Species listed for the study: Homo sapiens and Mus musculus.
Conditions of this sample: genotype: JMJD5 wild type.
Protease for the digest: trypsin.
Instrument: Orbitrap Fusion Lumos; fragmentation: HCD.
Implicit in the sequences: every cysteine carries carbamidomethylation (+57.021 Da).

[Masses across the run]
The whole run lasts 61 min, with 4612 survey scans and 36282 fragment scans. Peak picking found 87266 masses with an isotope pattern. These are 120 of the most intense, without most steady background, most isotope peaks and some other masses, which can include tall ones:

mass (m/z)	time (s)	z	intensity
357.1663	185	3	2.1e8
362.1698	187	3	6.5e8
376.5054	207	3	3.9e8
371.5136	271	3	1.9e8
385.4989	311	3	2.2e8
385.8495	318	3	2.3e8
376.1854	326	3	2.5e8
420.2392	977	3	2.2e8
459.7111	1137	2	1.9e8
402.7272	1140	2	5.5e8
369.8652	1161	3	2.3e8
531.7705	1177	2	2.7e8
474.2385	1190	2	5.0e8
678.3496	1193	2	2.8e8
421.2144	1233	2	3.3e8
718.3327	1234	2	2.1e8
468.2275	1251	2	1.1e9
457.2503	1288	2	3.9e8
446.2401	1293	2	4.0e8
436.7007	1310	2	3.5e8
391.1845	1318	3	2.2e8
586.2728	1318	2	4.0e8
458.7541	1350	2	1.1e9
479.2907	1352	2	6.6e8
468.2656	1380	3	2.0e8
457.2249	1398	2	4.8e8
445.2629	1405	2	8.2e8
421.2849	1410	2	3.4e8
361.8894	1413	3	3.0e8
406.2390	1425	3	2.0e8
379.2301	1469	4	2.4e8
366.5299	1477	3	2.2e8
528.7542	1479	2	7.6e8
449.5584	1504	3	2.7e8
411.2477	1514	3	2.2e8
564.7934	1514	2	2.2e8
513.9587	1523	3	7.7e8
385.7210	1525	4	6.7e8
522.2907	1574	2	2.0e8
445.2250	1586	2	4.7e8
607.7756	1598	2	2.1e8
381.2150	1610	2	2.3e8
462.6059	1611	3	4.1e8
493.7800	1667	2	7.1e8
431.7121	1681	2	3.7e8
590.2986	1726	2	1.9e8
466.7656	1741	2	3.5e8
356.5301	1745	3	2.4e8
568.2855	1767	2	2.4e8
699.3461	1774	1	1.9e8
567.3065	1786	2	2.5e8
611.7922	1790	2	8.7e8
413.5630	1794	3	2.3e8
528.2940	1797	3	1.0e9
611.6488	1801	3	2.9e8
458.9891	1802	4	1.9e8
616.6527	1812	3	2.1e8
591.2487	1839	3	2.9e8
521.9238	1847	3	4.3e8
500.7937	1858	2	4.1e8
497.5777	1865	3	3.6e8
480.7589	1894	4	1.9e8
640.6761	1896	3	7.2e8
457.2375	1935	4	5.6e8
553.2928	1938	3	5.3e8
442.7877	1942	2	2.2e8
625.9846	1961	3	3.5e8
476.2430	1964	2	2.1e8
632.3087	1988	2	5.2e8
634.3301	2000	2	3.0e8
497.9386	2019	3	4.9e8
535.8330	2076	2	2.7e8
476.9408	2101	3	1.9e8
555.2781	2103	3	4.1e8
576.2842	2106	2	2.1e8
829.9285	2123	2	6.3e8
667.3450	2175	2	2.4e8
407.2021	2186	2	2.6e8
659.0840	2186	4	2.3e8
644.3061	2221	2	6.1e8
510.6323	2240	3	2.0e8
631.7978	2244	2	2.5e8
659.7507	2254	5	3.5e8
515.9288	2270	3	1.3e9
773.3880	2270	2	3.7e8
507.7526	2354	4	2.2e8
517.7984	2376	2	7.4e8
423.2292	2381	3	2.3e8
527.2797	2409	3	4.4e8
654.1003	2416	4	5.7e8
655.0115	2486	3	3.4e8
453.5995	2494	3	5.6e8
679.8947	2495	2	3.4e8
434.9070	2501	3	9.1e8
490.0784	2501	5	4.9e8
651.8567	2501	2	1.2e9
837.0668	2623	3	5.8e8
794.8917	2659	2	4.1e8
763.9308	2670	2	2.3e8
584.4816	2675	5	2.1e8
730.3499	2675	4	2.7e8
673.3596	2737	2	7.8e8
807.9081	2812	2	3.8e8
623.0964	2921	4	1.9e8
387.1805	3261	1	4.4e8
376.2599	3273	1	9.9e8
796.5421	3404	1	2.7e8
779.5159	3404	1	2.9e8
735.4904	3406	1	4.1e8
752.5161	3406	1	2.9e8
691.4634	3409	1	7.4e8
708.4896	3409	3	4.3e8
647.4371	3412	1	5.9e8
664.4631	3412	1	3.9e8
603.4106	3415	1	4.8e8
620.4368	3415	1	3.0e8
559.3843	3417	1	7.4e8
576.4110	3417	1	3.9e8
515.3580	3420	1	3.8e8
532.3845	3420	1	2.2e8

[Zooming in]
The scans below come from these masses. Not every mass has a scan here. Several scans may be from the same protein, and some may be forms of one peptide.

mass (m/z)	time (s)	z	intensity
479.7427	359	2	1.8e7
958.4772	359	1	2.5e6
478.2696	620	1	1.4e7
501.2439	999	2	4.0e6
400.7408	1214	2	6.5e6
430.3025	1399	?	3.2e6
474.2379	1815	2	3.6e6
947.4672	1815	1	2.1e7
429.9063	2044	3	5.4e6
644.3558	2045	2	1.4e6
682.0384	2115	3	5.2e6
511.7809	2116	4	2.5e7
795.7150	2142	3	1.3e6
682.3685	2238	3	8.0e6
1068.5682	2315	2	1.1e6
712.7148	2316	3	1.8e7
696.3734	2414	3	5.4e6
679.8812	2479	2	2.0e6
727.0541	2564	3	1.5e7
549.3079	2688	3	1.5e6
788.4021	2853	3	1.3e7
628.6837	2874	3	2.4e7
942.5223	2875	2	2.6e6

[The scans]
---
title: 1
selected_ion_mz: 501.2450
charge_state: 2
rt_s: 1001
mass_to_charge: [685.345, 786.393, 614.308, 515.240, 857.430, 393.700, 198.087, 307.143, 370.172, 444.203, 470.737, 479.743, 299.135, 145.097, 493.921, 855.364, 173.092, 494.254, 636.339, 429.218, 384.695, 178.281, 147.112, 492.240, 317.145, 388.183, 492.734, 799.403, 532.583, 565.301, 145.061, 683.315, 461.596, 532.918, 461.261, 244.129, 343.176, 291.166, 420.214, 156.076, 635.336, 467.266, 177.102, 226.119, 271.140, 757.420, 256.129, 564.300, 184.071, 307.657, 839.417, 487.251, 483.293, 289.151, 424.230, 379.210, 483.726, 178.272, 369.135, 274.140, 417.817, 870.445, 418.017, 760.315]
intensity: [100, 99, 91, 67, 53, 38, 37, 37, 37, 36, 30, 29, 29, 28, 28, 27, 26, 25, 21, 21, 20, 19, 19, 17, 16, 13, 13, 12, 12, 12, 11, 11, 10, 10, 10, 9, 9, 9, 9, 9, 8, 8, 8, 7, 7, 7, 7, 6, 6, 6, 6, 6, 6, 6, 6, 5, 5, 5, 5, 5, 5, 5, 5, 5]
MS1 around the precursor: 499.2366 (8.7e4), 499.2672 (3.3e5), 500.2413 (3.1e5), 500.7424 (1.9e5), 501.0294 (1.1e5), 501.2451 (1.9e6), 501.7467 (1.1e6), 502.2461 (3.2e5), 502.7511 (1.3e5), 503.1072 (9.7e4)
Leading candidate: (carb)-TATAVAHCK (prob. 0.90)
Assigned peaks: 147.11 [y1]; 307.14 [y2]; 444.20 [y3]; 515.24 [y4]; 614.31 [y5]; 307.66 [y5^2]; 685.35 [y6]; 343.18 [y6^2]; 786.39 [y7]; 393.70 [y7^2]; 857.43 [y8]; 429.22 [y8^2]; 145.06 [b1]; 317.15 [b3]; 388.18 [b4]; 487.25 [b5]; 384.70 [y7-H2O^2]; 839.42 [y8-H2O]; 420.21 [y8-H2O^2]; 198.09 [b2-H2O]; 299.14 [b3-H2O]; 370.17 [b4-H2O]; 289.15 [a3]; 492.24 [prec-H2O^2]; 492.73 [prec-NH3^2]; 145.10 [internal AT-CO]; 173.09 [internal AT]; 226.12 [internal ATA-H2O]; 244.13 [internal ATA]; 369.14 [internal AHC]; 379.21 [internal AVAH]

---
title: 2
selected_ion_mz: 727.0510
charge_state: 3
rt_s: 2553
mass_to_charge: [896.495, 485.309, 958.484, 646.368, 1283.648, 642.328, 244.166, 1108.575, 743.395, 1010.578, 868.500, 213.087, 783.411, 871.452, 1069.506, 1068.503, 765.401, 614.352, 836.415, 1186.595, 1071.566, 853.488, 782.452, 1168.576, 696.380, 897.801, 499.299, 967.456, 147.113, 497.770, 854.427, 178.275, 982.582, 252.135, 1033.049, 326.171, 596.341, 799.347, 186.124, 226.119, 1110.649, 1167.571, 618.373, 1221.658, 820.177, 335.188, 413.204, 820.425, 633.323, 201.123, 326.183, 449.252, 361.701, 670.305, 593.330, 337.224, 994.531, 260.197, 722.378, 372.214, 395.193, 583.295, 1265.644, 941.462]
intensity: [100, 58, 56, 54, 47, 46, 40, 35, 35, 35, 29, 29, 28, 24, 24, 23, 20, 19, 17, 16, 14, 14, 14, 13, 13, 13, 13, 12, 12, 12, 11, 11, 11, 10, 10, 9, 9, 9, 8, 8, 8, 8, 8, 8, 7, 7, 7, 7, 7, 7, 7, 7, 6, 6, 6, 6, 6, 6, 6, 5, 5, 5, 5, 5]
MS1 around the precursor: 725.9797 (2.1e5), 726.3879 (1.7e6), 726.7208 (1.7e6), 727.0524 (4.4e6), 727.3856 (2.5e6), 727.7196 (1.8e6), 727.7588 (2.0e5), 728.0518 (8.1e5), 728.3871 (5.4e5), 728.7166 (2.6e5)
Leading candidate: (carb)-APSRQISLPDLSQEEPQLK (prob. 0.80)
Assigned peaks: 147.11 [y1]; 260.20 [y2]; 485.31 [y4]; 614.35 [y5]; 743.40 [y6]; 871.45 [y7]; 958.48 [y8]; 1071.57 [y9]; 1186.60 [y10]; 1283.65 [y11]; 642.33 [y11^2]; 1033.05 [y18^2]; 583.30 [b5]; 696.38 [b6]; 783.41 [b7]; 896.50 [b8]; 1108.58 [b10]; 1221.66 [b11]; 596.34 [y5-H2O]; 854.43 [y7-NH3]; 941.46 [y8-NH3]; 1168.58 [y10-H2O]; 1265.64 [y11-H2O]; 633.32 [y11-H2O^2]; 765.40 [b7-H2O]; 868.50 [a8]; 201.12 [internal IS]; 213.09 [internal PD]; 226.12 [internal PQ]; 326.17 [internal LPD]; 413.20 [internal SLPD]; 670.31 [internal PDLSQE]

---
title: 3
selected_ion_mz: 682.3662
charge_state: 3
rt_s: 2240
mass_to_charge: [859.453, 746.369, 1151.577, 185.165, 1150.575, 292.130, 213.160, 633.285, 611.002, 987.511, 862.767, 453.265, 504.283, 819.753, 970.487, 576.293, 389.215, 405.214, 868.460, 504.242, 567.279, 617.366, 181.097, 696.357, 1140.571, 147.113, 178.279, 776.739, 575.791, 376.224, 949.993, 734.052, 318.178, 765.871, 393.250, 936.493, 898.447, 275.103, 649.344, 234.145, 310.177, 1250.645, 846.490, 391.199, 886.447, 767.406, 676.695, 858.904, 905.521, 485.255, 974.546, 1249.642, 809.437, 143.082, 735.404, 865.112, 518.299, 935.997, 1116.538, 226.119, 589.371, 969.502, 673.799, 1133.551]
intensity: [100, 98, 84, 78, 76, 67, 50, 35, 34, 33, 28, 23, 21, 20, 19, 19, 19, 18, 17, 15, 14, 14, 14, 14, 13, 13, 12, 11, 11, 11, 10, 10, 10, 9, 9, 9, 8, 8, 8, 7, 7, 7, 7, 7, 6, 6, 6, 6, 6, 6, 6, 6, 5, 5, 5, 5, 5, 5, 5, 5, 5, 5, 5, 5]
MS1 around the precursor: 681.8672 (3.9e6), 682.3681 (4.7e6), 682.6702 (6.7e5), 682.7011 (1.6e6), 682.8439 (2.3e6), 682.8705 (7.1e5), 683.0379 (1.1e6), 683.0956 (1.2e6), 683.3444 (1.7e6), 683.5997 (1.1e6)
Leading candidate: VN(deam)GRPLEMIEPRTLQYK (prob. 0.65)
Assigned peaks: 147.11 [y1]; 310.18 [y2]; 905.52 [y7]; 453.27 [y7^2]; 809.44 [y13^2]; 611.00 [y15^3]; 649.34 [y16^3]; 767.41 [b7]; 898.45 [b8]; 1140.57 [b10]; 868.46 [b15^2]; 949.99 [b16^2]; 318.18 [y5-NH3^2]; 859.45 [b15-H2O^2]; 676.70 [prec-NH3^3]

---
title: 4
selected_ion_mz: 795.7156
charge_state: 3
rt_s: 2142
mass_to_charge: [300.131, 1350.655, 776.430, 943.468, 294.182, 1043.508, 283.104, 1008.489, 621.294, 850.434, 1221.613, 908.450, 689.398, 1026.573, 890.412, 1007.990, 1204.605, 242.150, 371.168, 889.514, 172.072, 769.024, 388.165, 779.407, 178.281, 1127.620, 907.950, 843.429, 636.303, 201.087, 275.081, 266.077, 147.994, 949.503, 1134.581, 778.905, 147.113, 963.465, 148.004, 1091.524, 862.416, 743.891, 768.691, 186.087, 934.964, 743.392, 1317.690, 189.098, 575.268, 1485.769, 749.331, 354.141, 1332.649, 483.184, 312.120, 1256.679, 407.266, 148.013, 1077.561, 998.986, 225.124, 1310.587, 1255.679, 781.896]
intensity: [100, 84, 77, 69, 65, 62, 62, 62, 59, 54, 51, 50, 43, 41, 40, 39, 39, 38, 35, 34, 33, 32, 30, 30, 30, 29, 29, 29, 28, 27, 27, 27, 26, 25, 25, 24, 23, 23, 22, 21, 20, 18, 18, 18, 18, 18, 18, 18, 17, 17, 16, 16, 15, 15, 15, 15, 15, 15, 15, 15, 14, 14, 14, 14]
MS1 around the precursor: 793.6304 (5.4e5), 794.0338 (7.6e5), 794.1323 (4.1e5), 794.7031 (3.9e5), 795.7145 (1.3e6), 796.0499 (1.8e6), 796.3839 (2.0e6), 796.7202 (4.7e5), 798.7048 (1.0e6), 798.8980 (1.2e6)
Leading candidate: NGQAEAEEATEQTHISPNAIFK (prob. 0.99)
Assigned peaks: 147.11 [y1]; 294.18 [y2]; 407.27 [y3]; 689.40 [y6]; 776.43 [y7]; 889.51 [y8]; 1026.57 [y9]; 1127.62 [y10]; 1255.68 [y11]; 1485.77 [y13]; 743.39 [y13^2]; 778.91 [y14^2]; 843.43 [y15^2]; 907.95 [y16^2]; 943.47 [y17^2]; 1007.99 [y18^2]; 1043.51 [y19^2]; 172.07 [b2]; 300.13 [b3]; 371.17 [b4]; 934.96 [y17-NH3^2]; 998.99 [y18-H2O^2]; 283.10 [b3-NH3]; 354.14 [b4-NH3]; 483.18 [b5-NH3]; 186.09 [internal GQ]; 201.09 [internal AE]; 743.89 [y13^2+i]; 779.41 [y14^2+i]; 908.45 [y16^2+i]; 1008.49 [y18^2+i]; 1256.68 [y11+i]

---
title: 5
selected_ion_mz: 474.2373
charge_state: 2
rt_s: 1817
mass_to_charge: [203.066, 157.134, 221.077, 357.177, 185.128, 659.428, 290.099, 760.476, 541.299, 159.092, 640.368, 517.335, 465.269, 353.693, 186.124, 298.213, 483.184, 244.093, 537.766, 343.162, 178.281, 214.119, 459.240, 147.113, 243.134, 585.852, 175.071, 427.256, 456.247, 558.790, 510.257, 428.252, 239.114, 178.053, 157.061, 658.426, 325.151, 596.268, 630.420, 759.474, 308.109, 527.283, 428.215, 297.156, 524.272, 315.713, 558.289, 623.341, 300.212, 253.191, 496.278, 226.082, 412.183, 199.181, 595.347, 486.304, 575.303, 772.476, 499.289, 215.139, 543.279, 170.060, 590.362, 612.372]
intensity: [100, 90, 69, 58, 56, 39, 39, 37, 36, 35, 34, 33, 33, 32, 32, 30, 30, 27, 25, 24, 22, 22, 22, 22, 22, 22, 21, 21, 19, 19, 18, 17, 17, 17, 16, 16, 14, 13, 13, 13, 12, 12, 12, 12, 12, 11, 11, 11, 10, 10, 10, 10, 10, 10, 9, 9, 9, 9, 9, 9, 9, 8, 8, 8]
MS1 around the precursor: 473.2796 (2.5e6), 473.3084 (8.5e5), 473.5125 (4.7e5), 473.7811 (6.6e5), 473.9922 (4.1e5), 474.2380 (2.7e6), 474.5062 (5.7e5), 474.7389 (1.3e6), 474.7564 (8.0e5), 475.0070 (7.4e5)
Leading candidate: ALIENVSDS (prob. 0.99)
Assigned peaks: 221.08 [y2]; 308.11 [y3]; 185.13 [b2]; 298.21 [b3]; 427.26 [b4]; 541.30 [b5]; 640.37 [b6]; 203.07 [y2-H2O]; 290.10 [y3-H2O]; 524.27 [b5-NH3]; 623.34 [b6-NH3]; 157.13 [a2]; 612.37 [a6]; 325.15 [internal ENV-H2O]; 343.16 [internal ENV]; 357.18 [internal IEN]; 456.25 [internal IENV]

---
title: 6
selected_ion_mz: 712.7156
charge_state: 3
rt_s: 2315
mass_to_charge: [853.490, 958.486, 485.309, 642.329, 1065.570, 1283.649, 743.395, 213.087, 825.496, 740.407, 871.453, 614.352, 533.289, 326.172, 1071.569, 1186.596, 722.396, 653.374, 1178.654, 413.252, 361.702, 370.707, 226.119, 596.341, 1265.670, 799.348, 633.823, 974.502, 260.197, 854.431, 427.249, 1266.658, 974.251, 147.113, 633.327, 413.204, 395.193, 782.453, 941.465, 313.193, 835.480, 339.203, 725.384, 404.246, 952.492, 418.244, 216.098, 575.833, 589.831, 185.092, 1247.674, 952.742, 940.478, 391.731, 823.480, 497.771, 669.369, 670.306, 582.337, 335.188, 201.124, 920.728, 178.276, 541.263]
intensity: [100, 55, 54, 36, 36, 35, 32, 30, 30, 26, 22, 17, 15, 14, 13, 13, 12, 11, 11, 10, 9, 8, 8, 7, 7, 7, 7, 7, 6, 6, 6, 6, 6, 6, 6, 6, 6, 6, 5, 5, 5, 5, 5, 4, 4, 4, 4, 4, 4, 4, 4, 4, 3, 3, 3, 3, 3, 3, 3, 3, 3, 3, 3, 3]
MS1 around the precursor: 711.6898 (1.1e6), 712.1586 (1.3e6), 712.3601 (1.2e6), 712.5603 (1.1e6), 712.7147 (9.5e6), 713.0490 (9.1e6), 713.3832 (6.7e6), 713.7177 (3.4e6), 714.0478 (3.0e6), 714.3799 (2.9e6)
Leading candidate: APSRQISLPDLSQEEPQLK (prob. 0.99)
Assigned peaks: 147.11 [y1]; 260.20 [y2]; 485.31 [y4]; 614.35 [y5]; 743.40 [y6]; 871.45 [y7]; 958.49 [y8]; 1071.57 [y9]; 1186.60 [y10]; 1283.65 [y11]; 642.33 [y11^2]; 653.37 [b6]; 740.41 [b7]; 370.71 [b7^2]; 853.49 [b8]; 427.25 [b8^2]; 1065.57 [b10]; 533.29 [b10^2]; 1178.65 [b11]; 589.83 [b11^2]; 596.34 [y5-H2O]; 725.38 [y6-H2O]; 854.43 [y7-NH3]; 940.48 [y8-H2O]; 941.47 [y8-NH3]; 633.33 [y11-H2O^2]; 722.40 [b7-H2O]; 361.70 [b7-H2O^2]; 835.48 [b8-H2O]; 418.24 [b8-H2O^2]; 1247.67 [b12-H2O]; 825.50 [a8]; 185.09 [internal PS]; 201.12 [internal IS]; 213.09 [internal PD]; 216.10 [internal SQ]; 226.12 [internal PQ]; 326.17 [internal LPD]; 339.20 [internal PQL]; 413.20 [internal SLPD]; 541.26 [internal PDLSQ]; 582.34 [internal PSRQI]; 669.37 [internal PSRQIS]; 670.31 [internal PDLSQE]

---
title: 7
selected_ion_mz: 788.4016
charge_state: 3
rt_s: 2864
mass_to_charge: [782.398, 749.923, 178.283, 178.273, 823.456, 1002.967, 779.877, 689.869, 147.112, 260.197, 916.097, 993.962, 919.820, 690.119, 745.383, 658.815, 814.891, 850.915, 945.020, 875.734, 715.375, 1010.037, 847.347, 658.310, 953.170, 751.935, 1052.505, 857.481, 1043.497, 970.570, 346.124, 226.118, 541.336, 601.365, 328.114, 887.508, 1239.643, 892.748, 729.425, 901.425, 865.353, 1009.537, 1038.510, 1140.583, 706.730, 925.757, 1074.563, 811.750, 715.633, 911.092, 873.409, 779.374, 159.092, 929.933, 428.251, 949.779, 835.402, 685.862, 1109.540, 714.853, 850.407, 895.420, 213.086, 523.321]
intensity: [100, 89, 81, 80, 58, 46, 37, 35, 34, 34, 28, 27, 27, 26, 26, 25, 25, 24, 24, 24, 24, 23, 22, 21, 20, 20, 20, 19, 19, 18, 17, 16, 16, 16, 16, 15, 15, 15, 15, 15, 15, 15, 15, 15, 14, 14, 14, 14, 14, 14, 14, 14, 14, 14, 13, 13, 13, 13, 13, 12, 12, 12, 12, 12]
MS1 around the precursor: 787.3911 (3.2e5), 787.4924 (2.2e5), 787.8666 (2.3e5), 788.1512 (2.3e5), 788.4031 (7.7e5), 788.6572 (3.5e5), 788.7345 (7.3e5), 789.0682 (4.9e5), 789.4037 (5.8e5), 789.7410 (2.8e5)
Leading candidate: ESEEDKFPVCIREAVSQVLK (prob. 0.90)
Assigned peaks: 147.11 [y1]; 260.20 [y2]; 749.92 [y13^2]; 823.46 [y14^2]; 887.51 [y15^2]; 945.02 [y16^2]; 1009.54 [y17^2]; 745.38 [y19^3]; 346.12 [b3]; 865.35 [b7]; 895.42 [b15^2]; 1002.97 [b17^2]; 1052.51 [b18^2]; 428.25 [y8-H2O^2]; 328.11 [b3-H2O]; 847.35 [b7-H2O]; 929.93 [b16-H2O^2]; 993.96 [b17-H2O^2]; 1043.50 [b18-H2O^2]; 782.40 [prec-H2O^3]; 1010.04 [y17^2+i]
Probable co-eluting peptide: SRDQHWYITQLEAAQTSYIQQINNLK, charge 4, m/z 787.90; its peaks: 601.37 [y5]; 729.43 [y6]; 857.48 [y7]; 970.57 [y8]

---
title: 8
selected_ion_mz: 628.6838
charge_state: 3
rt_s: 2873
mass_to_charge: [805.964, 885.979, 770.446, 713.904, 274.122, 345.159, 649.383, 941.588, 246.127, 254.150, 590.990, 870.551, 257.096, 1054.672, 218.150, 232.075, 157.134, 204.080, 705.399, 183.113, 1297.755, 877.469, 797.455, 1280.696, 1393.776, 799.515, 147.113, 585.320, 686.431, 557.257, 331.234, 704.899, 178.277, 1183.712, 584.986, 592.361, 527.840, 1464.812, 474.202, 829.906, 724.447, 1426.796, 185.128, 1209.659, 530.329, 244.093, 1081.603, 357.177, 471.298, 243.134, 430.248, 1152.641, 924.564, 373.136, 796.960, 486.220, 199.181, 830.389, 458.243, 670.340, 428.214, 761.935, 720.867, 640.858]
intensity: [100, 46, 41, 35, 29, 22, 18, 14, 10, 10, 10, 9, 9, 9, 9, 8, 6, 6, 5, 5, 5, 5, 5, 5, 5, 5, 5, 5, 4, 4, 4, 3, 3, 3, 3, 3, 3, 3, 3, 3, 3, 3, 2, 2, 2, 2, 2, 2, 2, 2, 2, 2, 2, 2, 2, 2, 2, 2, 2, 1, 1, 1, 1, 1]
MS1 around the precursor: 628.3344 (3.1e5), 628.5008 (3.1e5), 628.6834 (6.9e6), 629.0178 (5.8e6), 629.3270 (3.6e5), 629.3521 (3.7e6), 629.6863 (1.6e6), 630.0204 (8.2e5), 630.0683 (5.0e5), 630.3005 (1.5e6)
Leading candidate: ICALENELAALRAQIAK (prob. 0.99)
Assigned peaks: 147.11 [y1]; 218.15 [y2]; 331.23 [y3]; 530.33 [y5]; 686.43 [y6]; 799.52 [y7]; 870.55 [y8]; 941.59 [y9]; 471.30 [y9^2]; 1054.67 [y10]; 527.84 [y10^2]; 1183.71 [y11]; 592.36 [y11^2]; 1297.76 [y12]; 649.38 [y12^2]; 1426.80 [y13]; 713.90 [y13^2]; 770.45 [y14^2]; 805.96 [y15^2]; 885.98 [y16^2]; 590.99 [y16^3]; 274.12 [b2]; 345.16 [b3]; 458.24 [b4]; 924.56 [y9-NH3]; 704.90 [y13-H2O^2]; 761.94 [y14-NH3^2]; 796.96 [y15-H2O^2]; 797.46 [y15-NH3^2]; 877.47 [y16-NH3^2]; 246.13 [a2]; 430.25 [a4]; 157.13 [internal AL-CO]; 185.13 [internal AL]; 204.08 [internal CA-CO]; 232.08 [internal CA]; 243.13 [internal LE]; 244.09 [internal EN]; 357.18 [internal LEN]; 373.14 [internal ENE]; 428.21 [internal ALEN]; 474.20 [internal CALE]; 486.22 [internal LENE]; 705.40 [y13-H2O^2+i]

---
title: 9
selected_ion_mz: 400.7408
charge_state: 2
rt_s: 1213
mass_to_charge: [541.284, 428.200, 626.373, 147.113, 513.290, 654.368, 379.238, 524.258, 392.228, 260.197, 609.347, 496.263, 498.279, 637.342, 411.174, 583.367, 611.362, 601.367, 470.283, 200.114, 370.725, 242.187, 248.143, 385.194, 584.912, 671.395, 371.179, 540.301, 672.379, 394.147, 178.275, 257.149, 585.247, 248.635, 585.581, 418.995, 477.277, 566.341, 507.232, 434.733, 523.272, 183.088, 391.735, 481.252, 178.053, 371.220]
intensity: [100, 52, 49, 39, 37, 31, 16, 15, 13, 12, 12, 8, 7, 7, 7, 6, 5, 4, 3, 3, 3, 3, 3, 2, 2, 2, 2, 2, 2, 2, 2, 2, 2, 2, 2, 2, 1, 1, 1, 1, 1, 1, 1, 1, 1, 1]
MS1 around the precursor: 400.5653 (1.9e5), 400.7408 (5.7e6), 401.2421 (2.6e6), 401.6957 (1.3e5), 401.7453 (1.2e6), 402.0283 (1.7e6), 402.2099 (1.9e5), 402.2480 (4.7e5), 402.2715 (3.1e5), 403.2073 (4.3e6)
Leading candidate: (carb)-RGNGLIK (prob. 0.90)
Assigned peaks: 147.11 [y1]; 260.20 [y2]; 601.37 [y6]; 200.11 [b1]; 371.18 [b3]; 428.20 [b4]; 541.28 [b5]; 654.37 [b6]; 242.19 [y2-H2O]; 411.17 [b4-NH3]; 523.27 [b5-H2O]; 524.26 [b5-NH3]; 637.34 [b6-NH3]; 513.29 [a5]; 626.37 [a6]; 391.74 [prec-H2O^2]; 392.23 [prec-NH3^2]

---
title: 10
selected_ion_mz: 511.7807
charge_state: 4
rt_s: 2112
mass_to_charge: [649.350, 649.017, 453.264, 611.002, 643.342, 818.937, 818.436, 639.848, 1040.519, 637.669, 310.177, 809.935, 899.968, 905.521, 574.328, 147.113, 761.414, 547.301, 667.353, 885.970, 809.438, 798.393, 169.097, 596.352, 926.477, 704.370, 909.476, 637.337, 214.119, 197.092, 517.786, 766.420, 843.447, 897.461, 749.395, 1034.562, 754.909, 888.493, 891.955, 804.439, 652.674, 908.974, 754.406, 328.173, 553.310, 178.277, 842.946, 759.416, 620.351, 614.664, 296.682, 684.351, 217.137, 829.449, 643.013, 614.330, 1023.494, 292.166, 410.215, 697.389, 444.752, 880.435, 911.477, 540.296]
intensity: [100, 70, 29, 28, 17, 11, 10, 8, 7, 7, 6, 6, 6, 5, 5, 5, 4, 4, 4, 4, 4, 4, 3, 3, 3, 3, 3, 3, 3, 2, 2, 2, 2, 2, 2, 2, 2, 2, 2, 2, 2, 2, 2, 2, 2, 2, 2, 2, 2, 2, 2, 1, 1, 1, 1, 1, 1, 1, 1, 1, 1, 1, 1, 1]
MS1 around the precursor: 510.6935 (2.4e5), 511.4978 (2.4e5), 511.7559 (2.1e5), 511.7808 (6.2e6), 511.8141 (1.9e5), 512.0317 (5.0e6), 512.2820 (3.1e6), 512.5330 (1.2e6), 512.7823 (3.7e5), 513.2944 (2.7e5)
Leading candidate: VNGRPLEMIEPRTLQYK (prob. 0.99)
Assigned peaks: 147.11 [y1]; 310.18 [y2]; 905.52 [y7]; 453.26 [y7^2]; 1034.56 [y8]; 517.79 [y8^2]; 574.33 [y9^2]; 639.85 [y10^2]; 704.37 [y11^2]; 809.44 [y13^2]; 611.00 [y15^3]; 649.02 [y16^3]; 214.12 [b2]; 766.42 [b7]; 897.46 [b8]; 292.17 [y2-H2O]; 888.49 [y7-NH3]; 444.75 [y7-NH3^2]; 197.09 [b2-NH3]; 410.22 [b4-NH3]; 620.35 [b6-NH3]; 749.40 [b7-NH3]; 880.44 [b8-NH3]; 328.17 [internal NGR]; 596.35 [internal PRTLQ]; 759.42 [internal PRTLQY]; 649.35 [y16^3+i]; 809.94 [y13^2+i]

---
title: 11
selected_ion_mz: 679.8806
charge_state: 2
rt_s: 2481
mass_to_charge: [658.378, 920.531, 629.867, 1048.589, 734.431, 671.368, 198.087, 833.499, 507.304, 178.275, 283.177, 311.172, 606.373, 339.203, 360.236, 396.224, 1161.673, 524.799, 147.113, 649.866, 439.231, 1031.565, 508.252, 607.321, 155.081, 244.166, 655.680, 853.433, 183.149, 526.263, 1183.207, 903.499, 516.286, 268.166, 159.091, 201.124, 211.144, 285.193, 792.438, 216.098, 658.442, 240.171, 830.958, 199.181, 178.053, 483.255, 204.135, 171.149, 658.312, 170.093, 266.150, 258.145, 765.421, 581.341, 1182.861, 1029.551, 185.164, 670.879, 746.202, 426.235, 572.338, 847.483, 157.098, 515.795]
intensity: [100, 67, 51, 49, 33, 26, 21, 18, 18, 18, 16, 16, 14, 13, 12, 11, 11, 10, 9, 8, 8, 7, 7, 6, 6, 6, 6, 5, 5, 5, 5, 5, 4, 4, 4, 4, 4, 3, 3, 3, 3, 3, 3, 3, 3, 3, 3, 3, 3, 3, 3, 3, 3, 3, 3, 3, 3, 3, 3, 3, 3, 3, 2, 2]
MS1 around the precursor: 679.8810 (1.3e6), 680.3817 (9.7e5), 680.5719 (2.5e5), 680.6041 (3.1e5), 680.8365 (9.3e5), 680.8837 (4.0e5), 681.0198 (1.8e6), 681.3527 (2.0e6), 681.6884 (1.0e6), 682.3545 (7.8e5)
Leading candidate: (carb)-GPLQSVQVFGRK (prob. 0.90)
Assigned peaks: 147.11 [y1]; 360.24 [y3]; 507.30 [y4]; 606.37 [y5]; 734.43 [y6]; 833.50 [y7]; 920.53 [y8]; 1048.59 [y9]; 524.80 [y9^2]; 1161.67 [y10]; 581.34 [y10^2]; 629.87 [y11^2]; 198.09 [b2]; 311.17 [b3]; 439.23 [b4]; 526.26 [b5]; 903.50 [y8-NH3]; 1031.57 [y9-NH3]; 515.80 [y9-H2O^2]; 516.29 [y9-NH3^2]; 572.34 [y10-H2O^2]; 508.25 [b5-H2O]; 607.32 [b6-H2O]; 170.09 [a2]; 283.18 [a3]; 670.88 [prec-H2O^2]; 671.37 [prec-NH3^2]; 183.15 [internal PL-CO]; 211.14 [internal PL]; 216.10 [internal QS]; 339.20 [internal PLQ]; 426.24 [internal PLQS]

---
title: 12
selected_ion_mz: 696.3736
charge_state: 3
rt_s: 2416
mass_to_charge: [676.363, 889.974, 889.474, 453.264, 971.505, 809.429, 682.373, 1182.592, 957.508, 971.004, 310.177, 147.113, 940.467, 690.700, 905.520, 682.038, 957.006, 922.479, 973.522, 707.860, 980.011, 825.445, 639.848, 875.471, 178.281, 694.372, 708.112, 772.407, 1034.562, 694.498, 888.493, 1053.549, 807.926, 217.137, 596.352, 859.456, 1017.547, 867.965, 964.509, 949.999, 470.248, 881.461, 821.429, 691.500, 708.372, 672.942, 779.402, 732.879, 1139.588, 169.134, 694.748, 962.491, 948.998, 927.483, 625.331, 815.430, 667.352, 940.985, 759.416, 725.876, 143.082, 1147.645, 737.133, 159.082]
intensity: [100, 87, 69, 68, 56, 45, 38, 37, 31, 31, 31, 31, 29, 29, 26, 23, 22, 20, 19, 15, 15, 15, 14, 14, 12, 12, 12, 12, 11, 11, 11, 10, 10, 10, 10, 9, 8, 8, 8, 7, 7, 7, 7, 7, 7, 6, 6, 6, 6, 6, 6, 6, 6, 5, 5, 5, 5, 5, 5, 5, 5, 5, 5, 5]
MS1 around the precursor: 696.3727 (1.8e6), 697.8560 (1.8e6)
Against scan 10, the neutral mass is about 43.01 Da heavier. The peaks in common include that scan's y1, y2, y7, y7^2, y8 and y10^2. Shifted by that mass: that scan's b7 to 809.43, b8 to 940.47.
Leading candidate: (carb)-VNGRPLEMIEPRTLQYK (prob. 0.70)
Assigned peaks: 147.11 [y1]; 310.18 [y2]; 905.52 [y7]; 453.26 [y7^2]; 1034.56 [y8]; 1147.65 [y9]; 639.85 [y10^2]; 143.08 [b1]; 470.25 [b4]; 809.43 [b7]; 940.47 [b8]; 1053.55 [b9]; 1182.59 [b10]; 825.45 [b14^2]; 889.47 [b15^2]; 971.00 [b16^2]; 888.49 [y7-NH3]; 1017.55 [y8-NH3]; 964.51 [y16-NH3^2]; 962.49 [b16-NH3^2]; 690.70 [prec-NH3^3]; 596.35 [internal PRTLQ]; 759.42 [internal PRTLQY]; 889.97 [b15^2+i]; 971.51 [b16^2+i]

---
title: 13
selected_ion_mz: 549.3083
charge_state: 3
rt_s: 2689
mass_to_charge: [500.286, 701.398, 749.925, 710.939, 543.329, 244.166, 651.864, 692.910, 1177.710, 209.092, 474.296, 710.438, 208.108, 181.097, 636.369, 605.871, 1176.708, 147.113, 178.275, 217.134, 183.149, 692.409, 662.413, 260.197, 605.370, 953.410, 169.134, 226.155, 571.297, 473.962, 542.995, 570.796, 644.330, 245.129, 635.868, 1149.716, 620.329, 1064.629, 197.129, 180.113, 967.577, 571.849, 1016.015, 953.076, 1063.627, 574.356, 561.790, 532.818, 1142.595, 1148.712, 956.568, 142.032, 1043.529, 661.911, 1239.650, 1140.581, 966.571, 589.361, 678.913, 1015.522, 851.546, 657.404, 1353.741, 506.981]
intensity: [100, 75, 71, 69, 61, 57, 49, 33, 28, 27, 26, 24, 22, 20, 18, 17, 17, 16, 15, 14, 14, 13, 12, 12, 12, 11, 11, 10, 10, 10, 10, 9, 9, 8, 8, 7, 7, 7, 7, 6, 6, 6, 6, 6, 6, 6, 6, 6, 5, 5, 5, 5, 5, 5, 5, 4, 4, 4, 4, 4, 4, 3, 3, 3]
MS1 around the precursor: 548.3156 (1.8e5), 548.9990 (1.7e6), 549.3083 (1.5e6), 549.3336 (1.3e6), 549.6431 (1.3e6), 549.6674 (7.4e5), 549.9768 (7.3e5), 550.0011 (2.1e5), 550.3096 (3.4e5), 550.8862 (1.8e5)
Compared with scan 7, the neutral mass is about 717.28 Da lighter. Recurring here: that scan's y1, y2 and y13^2. Moved by the same mass, divided by the ion's charge: that scan's b17^2 to 644.33 (b11^2 here).
Leading candidate: FPVCIREAVSQVLK (prob. 0.99)
Assigned peaks: 147.11 [y1]; 260.20 [y2]; 244.17 [y4^2]; 574.36 [y5]; 571.85 [y10^2]; 651.86 [y11^2]; 701.40 [y12^2]; 749.93 [y13^2]; 500.29 [y13^3]; 245.13 [b2]; 644.33 [b11^2]; 571.30 [b10-H2O^2]; 217.13 [a2]

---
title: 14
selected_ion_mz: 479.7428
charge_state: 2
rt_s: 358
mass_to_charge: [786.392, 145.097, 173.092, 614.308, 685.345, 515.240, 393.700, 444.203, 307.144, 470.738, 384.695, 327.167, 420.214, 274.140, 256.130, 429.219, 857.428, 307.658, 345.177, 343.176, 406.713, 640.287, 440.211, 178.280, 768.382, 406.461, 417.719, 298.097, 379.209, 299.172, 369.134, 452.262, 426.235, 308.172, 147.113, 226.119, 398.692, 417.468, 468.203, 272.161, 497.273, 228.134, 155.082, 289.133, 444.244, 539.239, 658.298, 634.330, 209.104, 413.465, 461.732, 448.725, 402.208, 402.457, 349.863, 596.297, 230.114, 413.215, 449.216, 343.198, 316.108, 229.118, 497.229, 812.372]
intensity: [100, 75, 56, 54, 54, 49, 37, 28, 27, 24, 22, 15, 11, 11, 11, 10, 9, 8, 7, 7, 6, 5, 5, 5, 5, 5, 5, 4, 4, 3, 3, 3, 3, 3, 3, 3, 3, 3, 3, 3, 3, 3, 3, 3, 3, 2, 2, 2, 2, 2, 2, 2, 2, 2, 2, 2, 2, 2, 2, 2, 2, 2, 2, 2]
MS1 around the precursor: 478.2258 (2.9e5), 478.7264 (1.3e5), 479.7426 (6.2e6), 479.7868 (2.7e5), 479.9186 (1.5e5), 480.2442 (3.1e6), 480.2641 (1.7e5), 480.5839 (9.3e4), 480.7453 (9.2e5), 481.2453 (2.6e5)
Compared with scan 1, the neutral mass is about 43.00 Da lighter. Shared peaks include scan 1's y5, y5^2, y6, y6^2, y7, y7^2, y8 and y8^2. Moved by the same mass: scan 1's b3 to 274.14, b4 to 345.18, b5 to 444.24.
Leading candidate: TATAVAHCK (prob. 0.99)
Assigned peaks: 147.11 [y1]; 307.14 [y2]; 444.20 [y3]; 515.24 [y4]; 614.31 [y5]; 307.66 [y5^2]; 685.35 [y6]; 343.18 [y6^2]; 786.39 [y7]; 393.70 [y7^2]; 857.43 [y8]; 429.22 [y8^2]; 173.09 [b2]; 274.14 [b3]; 345.18 [b4]; 444.24 [b5]; 812.37 [b8]; 289.13 [y2-H2O]; 497.23 [y4-H2O]; 768.38 [y7-H2O]; 384.70 [y7-H2O^2]; 420.21 [y8-H2O^2]; 155.08 [b2-H2O]; 256.13 [b3-H2O]; 327.17 [b4-H2O]; 426.24 [b5-H2O]; 497.27 [b6-H2O]; 634.33 [b7-H2O]; 145.10 [a2]; 470.74 [prec-H2O^2]; 209.10 [internal AH]; 272.16 [internal TAV]; 298.10 [internal HC]; 308.17 [internal VAH]; 343.20 [internal ATAV]; 369.13 [internal AHC]; 379.21 [internal AVAH]; 468.20 [internal VAHC]

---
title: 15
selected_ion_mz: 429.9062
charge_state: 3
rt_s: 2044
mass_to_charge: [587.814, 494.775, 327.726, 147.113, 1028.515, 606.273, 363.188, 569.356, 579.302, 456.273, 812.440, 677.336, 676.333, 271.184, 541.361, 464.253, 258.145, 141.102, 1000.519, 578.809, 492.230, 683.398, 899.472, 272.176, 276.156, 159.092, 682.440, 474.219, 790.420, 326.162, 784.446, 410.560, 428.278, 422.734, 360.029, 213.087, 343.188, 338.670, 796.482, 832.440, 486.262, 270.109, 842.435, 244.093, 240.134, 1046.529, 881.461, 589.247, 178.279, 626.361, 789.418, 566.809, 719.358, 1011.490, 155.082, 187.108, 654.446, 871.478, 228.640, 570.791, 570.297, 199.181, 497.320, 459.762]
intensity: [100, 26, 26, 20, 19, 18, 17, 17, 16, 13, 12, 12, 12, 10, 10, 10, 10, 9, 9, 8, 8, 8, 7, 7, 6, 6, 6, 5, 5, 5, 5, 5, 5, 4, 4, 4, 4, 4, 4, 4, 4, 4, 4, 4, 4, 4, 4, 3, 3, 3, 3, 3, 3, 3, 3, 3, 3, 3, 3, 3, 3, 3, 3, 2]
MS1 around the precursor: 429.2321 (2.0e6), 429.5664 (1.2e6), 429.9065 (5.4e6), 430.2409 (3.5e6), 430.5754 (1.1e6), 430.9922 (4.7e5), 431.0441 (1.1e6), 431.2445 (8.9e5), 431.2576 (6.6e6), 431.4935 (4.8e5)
Leading candidate: LWRLLNESEK (prob. 0.99)
Assigned peaks: 147.11 [y1]; 276.16 [y2]; 363.19 [y3]; 492.23 [y4]; 606.27 [y5]; 719.36 [y6]; 832.44 [y7]; 494.78 [y8^2]; 587.81 [y9^2]; 456.27 [b3]; 228.64 [b3^2]; 569.36 [b4]; 682.44 [b5]; 796.48 [b6]; 258.15 [y2-H2O]; 474.22 [y4-H2O]; 589.25 [y5-NH3]; 486.26 [y8-NH3^2]; 578.81 [y9-H2O^2]; 579.30 [y9-NH3^2]; 272.18 [a2]; 428.28 [a3]; 541.36 [a4]; 654.45 [a5]; 244.09 [internal NE]; 343.19 [internal WR]; 497.32 [internal RLLN]; 159.09 [imm(W)]
Probable co-eluting peptide: GPDVKLPDMSVK, charge 3, m/z 429.23; its peaks: 155.08 [b2]; 270.11 [b3]; 464.25 [y4]; 676.33 [y6]; 789.42 [y7]

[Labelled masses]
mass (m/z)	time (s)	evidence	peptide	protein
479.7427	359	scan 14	TATAVAHCK	RPS16
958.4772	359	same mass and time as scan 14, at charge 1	TATAVAHCK	RPS16
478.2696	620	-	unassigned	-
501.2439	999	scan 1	(carb)-TATAVAHCK	RPS16
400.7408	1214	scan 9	(carb)-RGNGLIK	RPS16
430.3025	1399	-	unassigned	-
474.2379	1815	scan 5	ALIENVSDS	MTFR1
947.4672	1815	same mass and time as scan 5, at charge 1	ALIENVSDS	MTFR1
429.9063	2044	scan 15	LWRLLNESEK	SOX9
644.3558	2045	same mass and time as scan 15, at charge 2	LWRLLNESEK	SOX9
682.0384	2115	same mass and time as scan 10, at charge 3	VNGRPLEMIEPRTLQYK	RPS16
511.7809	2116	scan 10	VNGRPLEMIEPRTLQYK	RPS16
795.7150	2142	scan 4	NGQAEAEEATEQTHISPNAIFK	SOX9
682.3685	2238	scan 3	VN(deam)GRPLEMIEPRTLQYK (uncertain)	RPS16, if the peptide is right
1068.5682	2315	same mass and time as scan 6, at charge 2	APSRQISLPDLSQEEPQLK	MTFR1
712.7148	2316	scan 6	APSRQISLPDLSQEEPQLK	MTFR1
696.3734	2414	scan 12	(carb)-VNGRPLEMIEPRTLQYK (uncertain)	RPS16, if the peptide is right
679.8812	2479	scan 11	(carb)-GPLQSVQVFGRK	RPS16
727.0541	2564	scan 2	(carb)-APSRQISLPDLSQEEPQLK (uncertain)	MTFR1, if the peptide is right
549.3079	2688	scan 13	FPVCIREAVSQVLK	SOX9
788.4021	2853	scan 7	ESEEDKFPVCIREAVSQVLK	SOX9
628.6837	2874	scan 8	ICALENELAALRAQIAK	MTFR1
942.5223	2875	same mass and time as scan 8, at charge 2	ICALENELAALRAQIAK	MTFR1

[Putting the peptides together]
- Scans 1, 9, 10, 11 and 14: 4 peptides of Small ribosomal subunit protein uS9 (RPS16, P62249). These scans cover residues 5-16 and 18-50 of its 146 residues. Scans 3 and 12 may belong here too.
- Scans 4, 7, 13 and 15: 4 peptides of Transcription factor SOX-9 (SOX9, P48436). These scans cover residues 63-82, 142-151 and 184-205 of its 509 residues.
- Scans 5, 6 and 8: 3 peptides of Mitochondrial fission regulator 1 (MTFR1, Q15390). These scans cover residues 113-131, 144-160 and 325-333 of its 333 residues. Scan 2 may belong here too.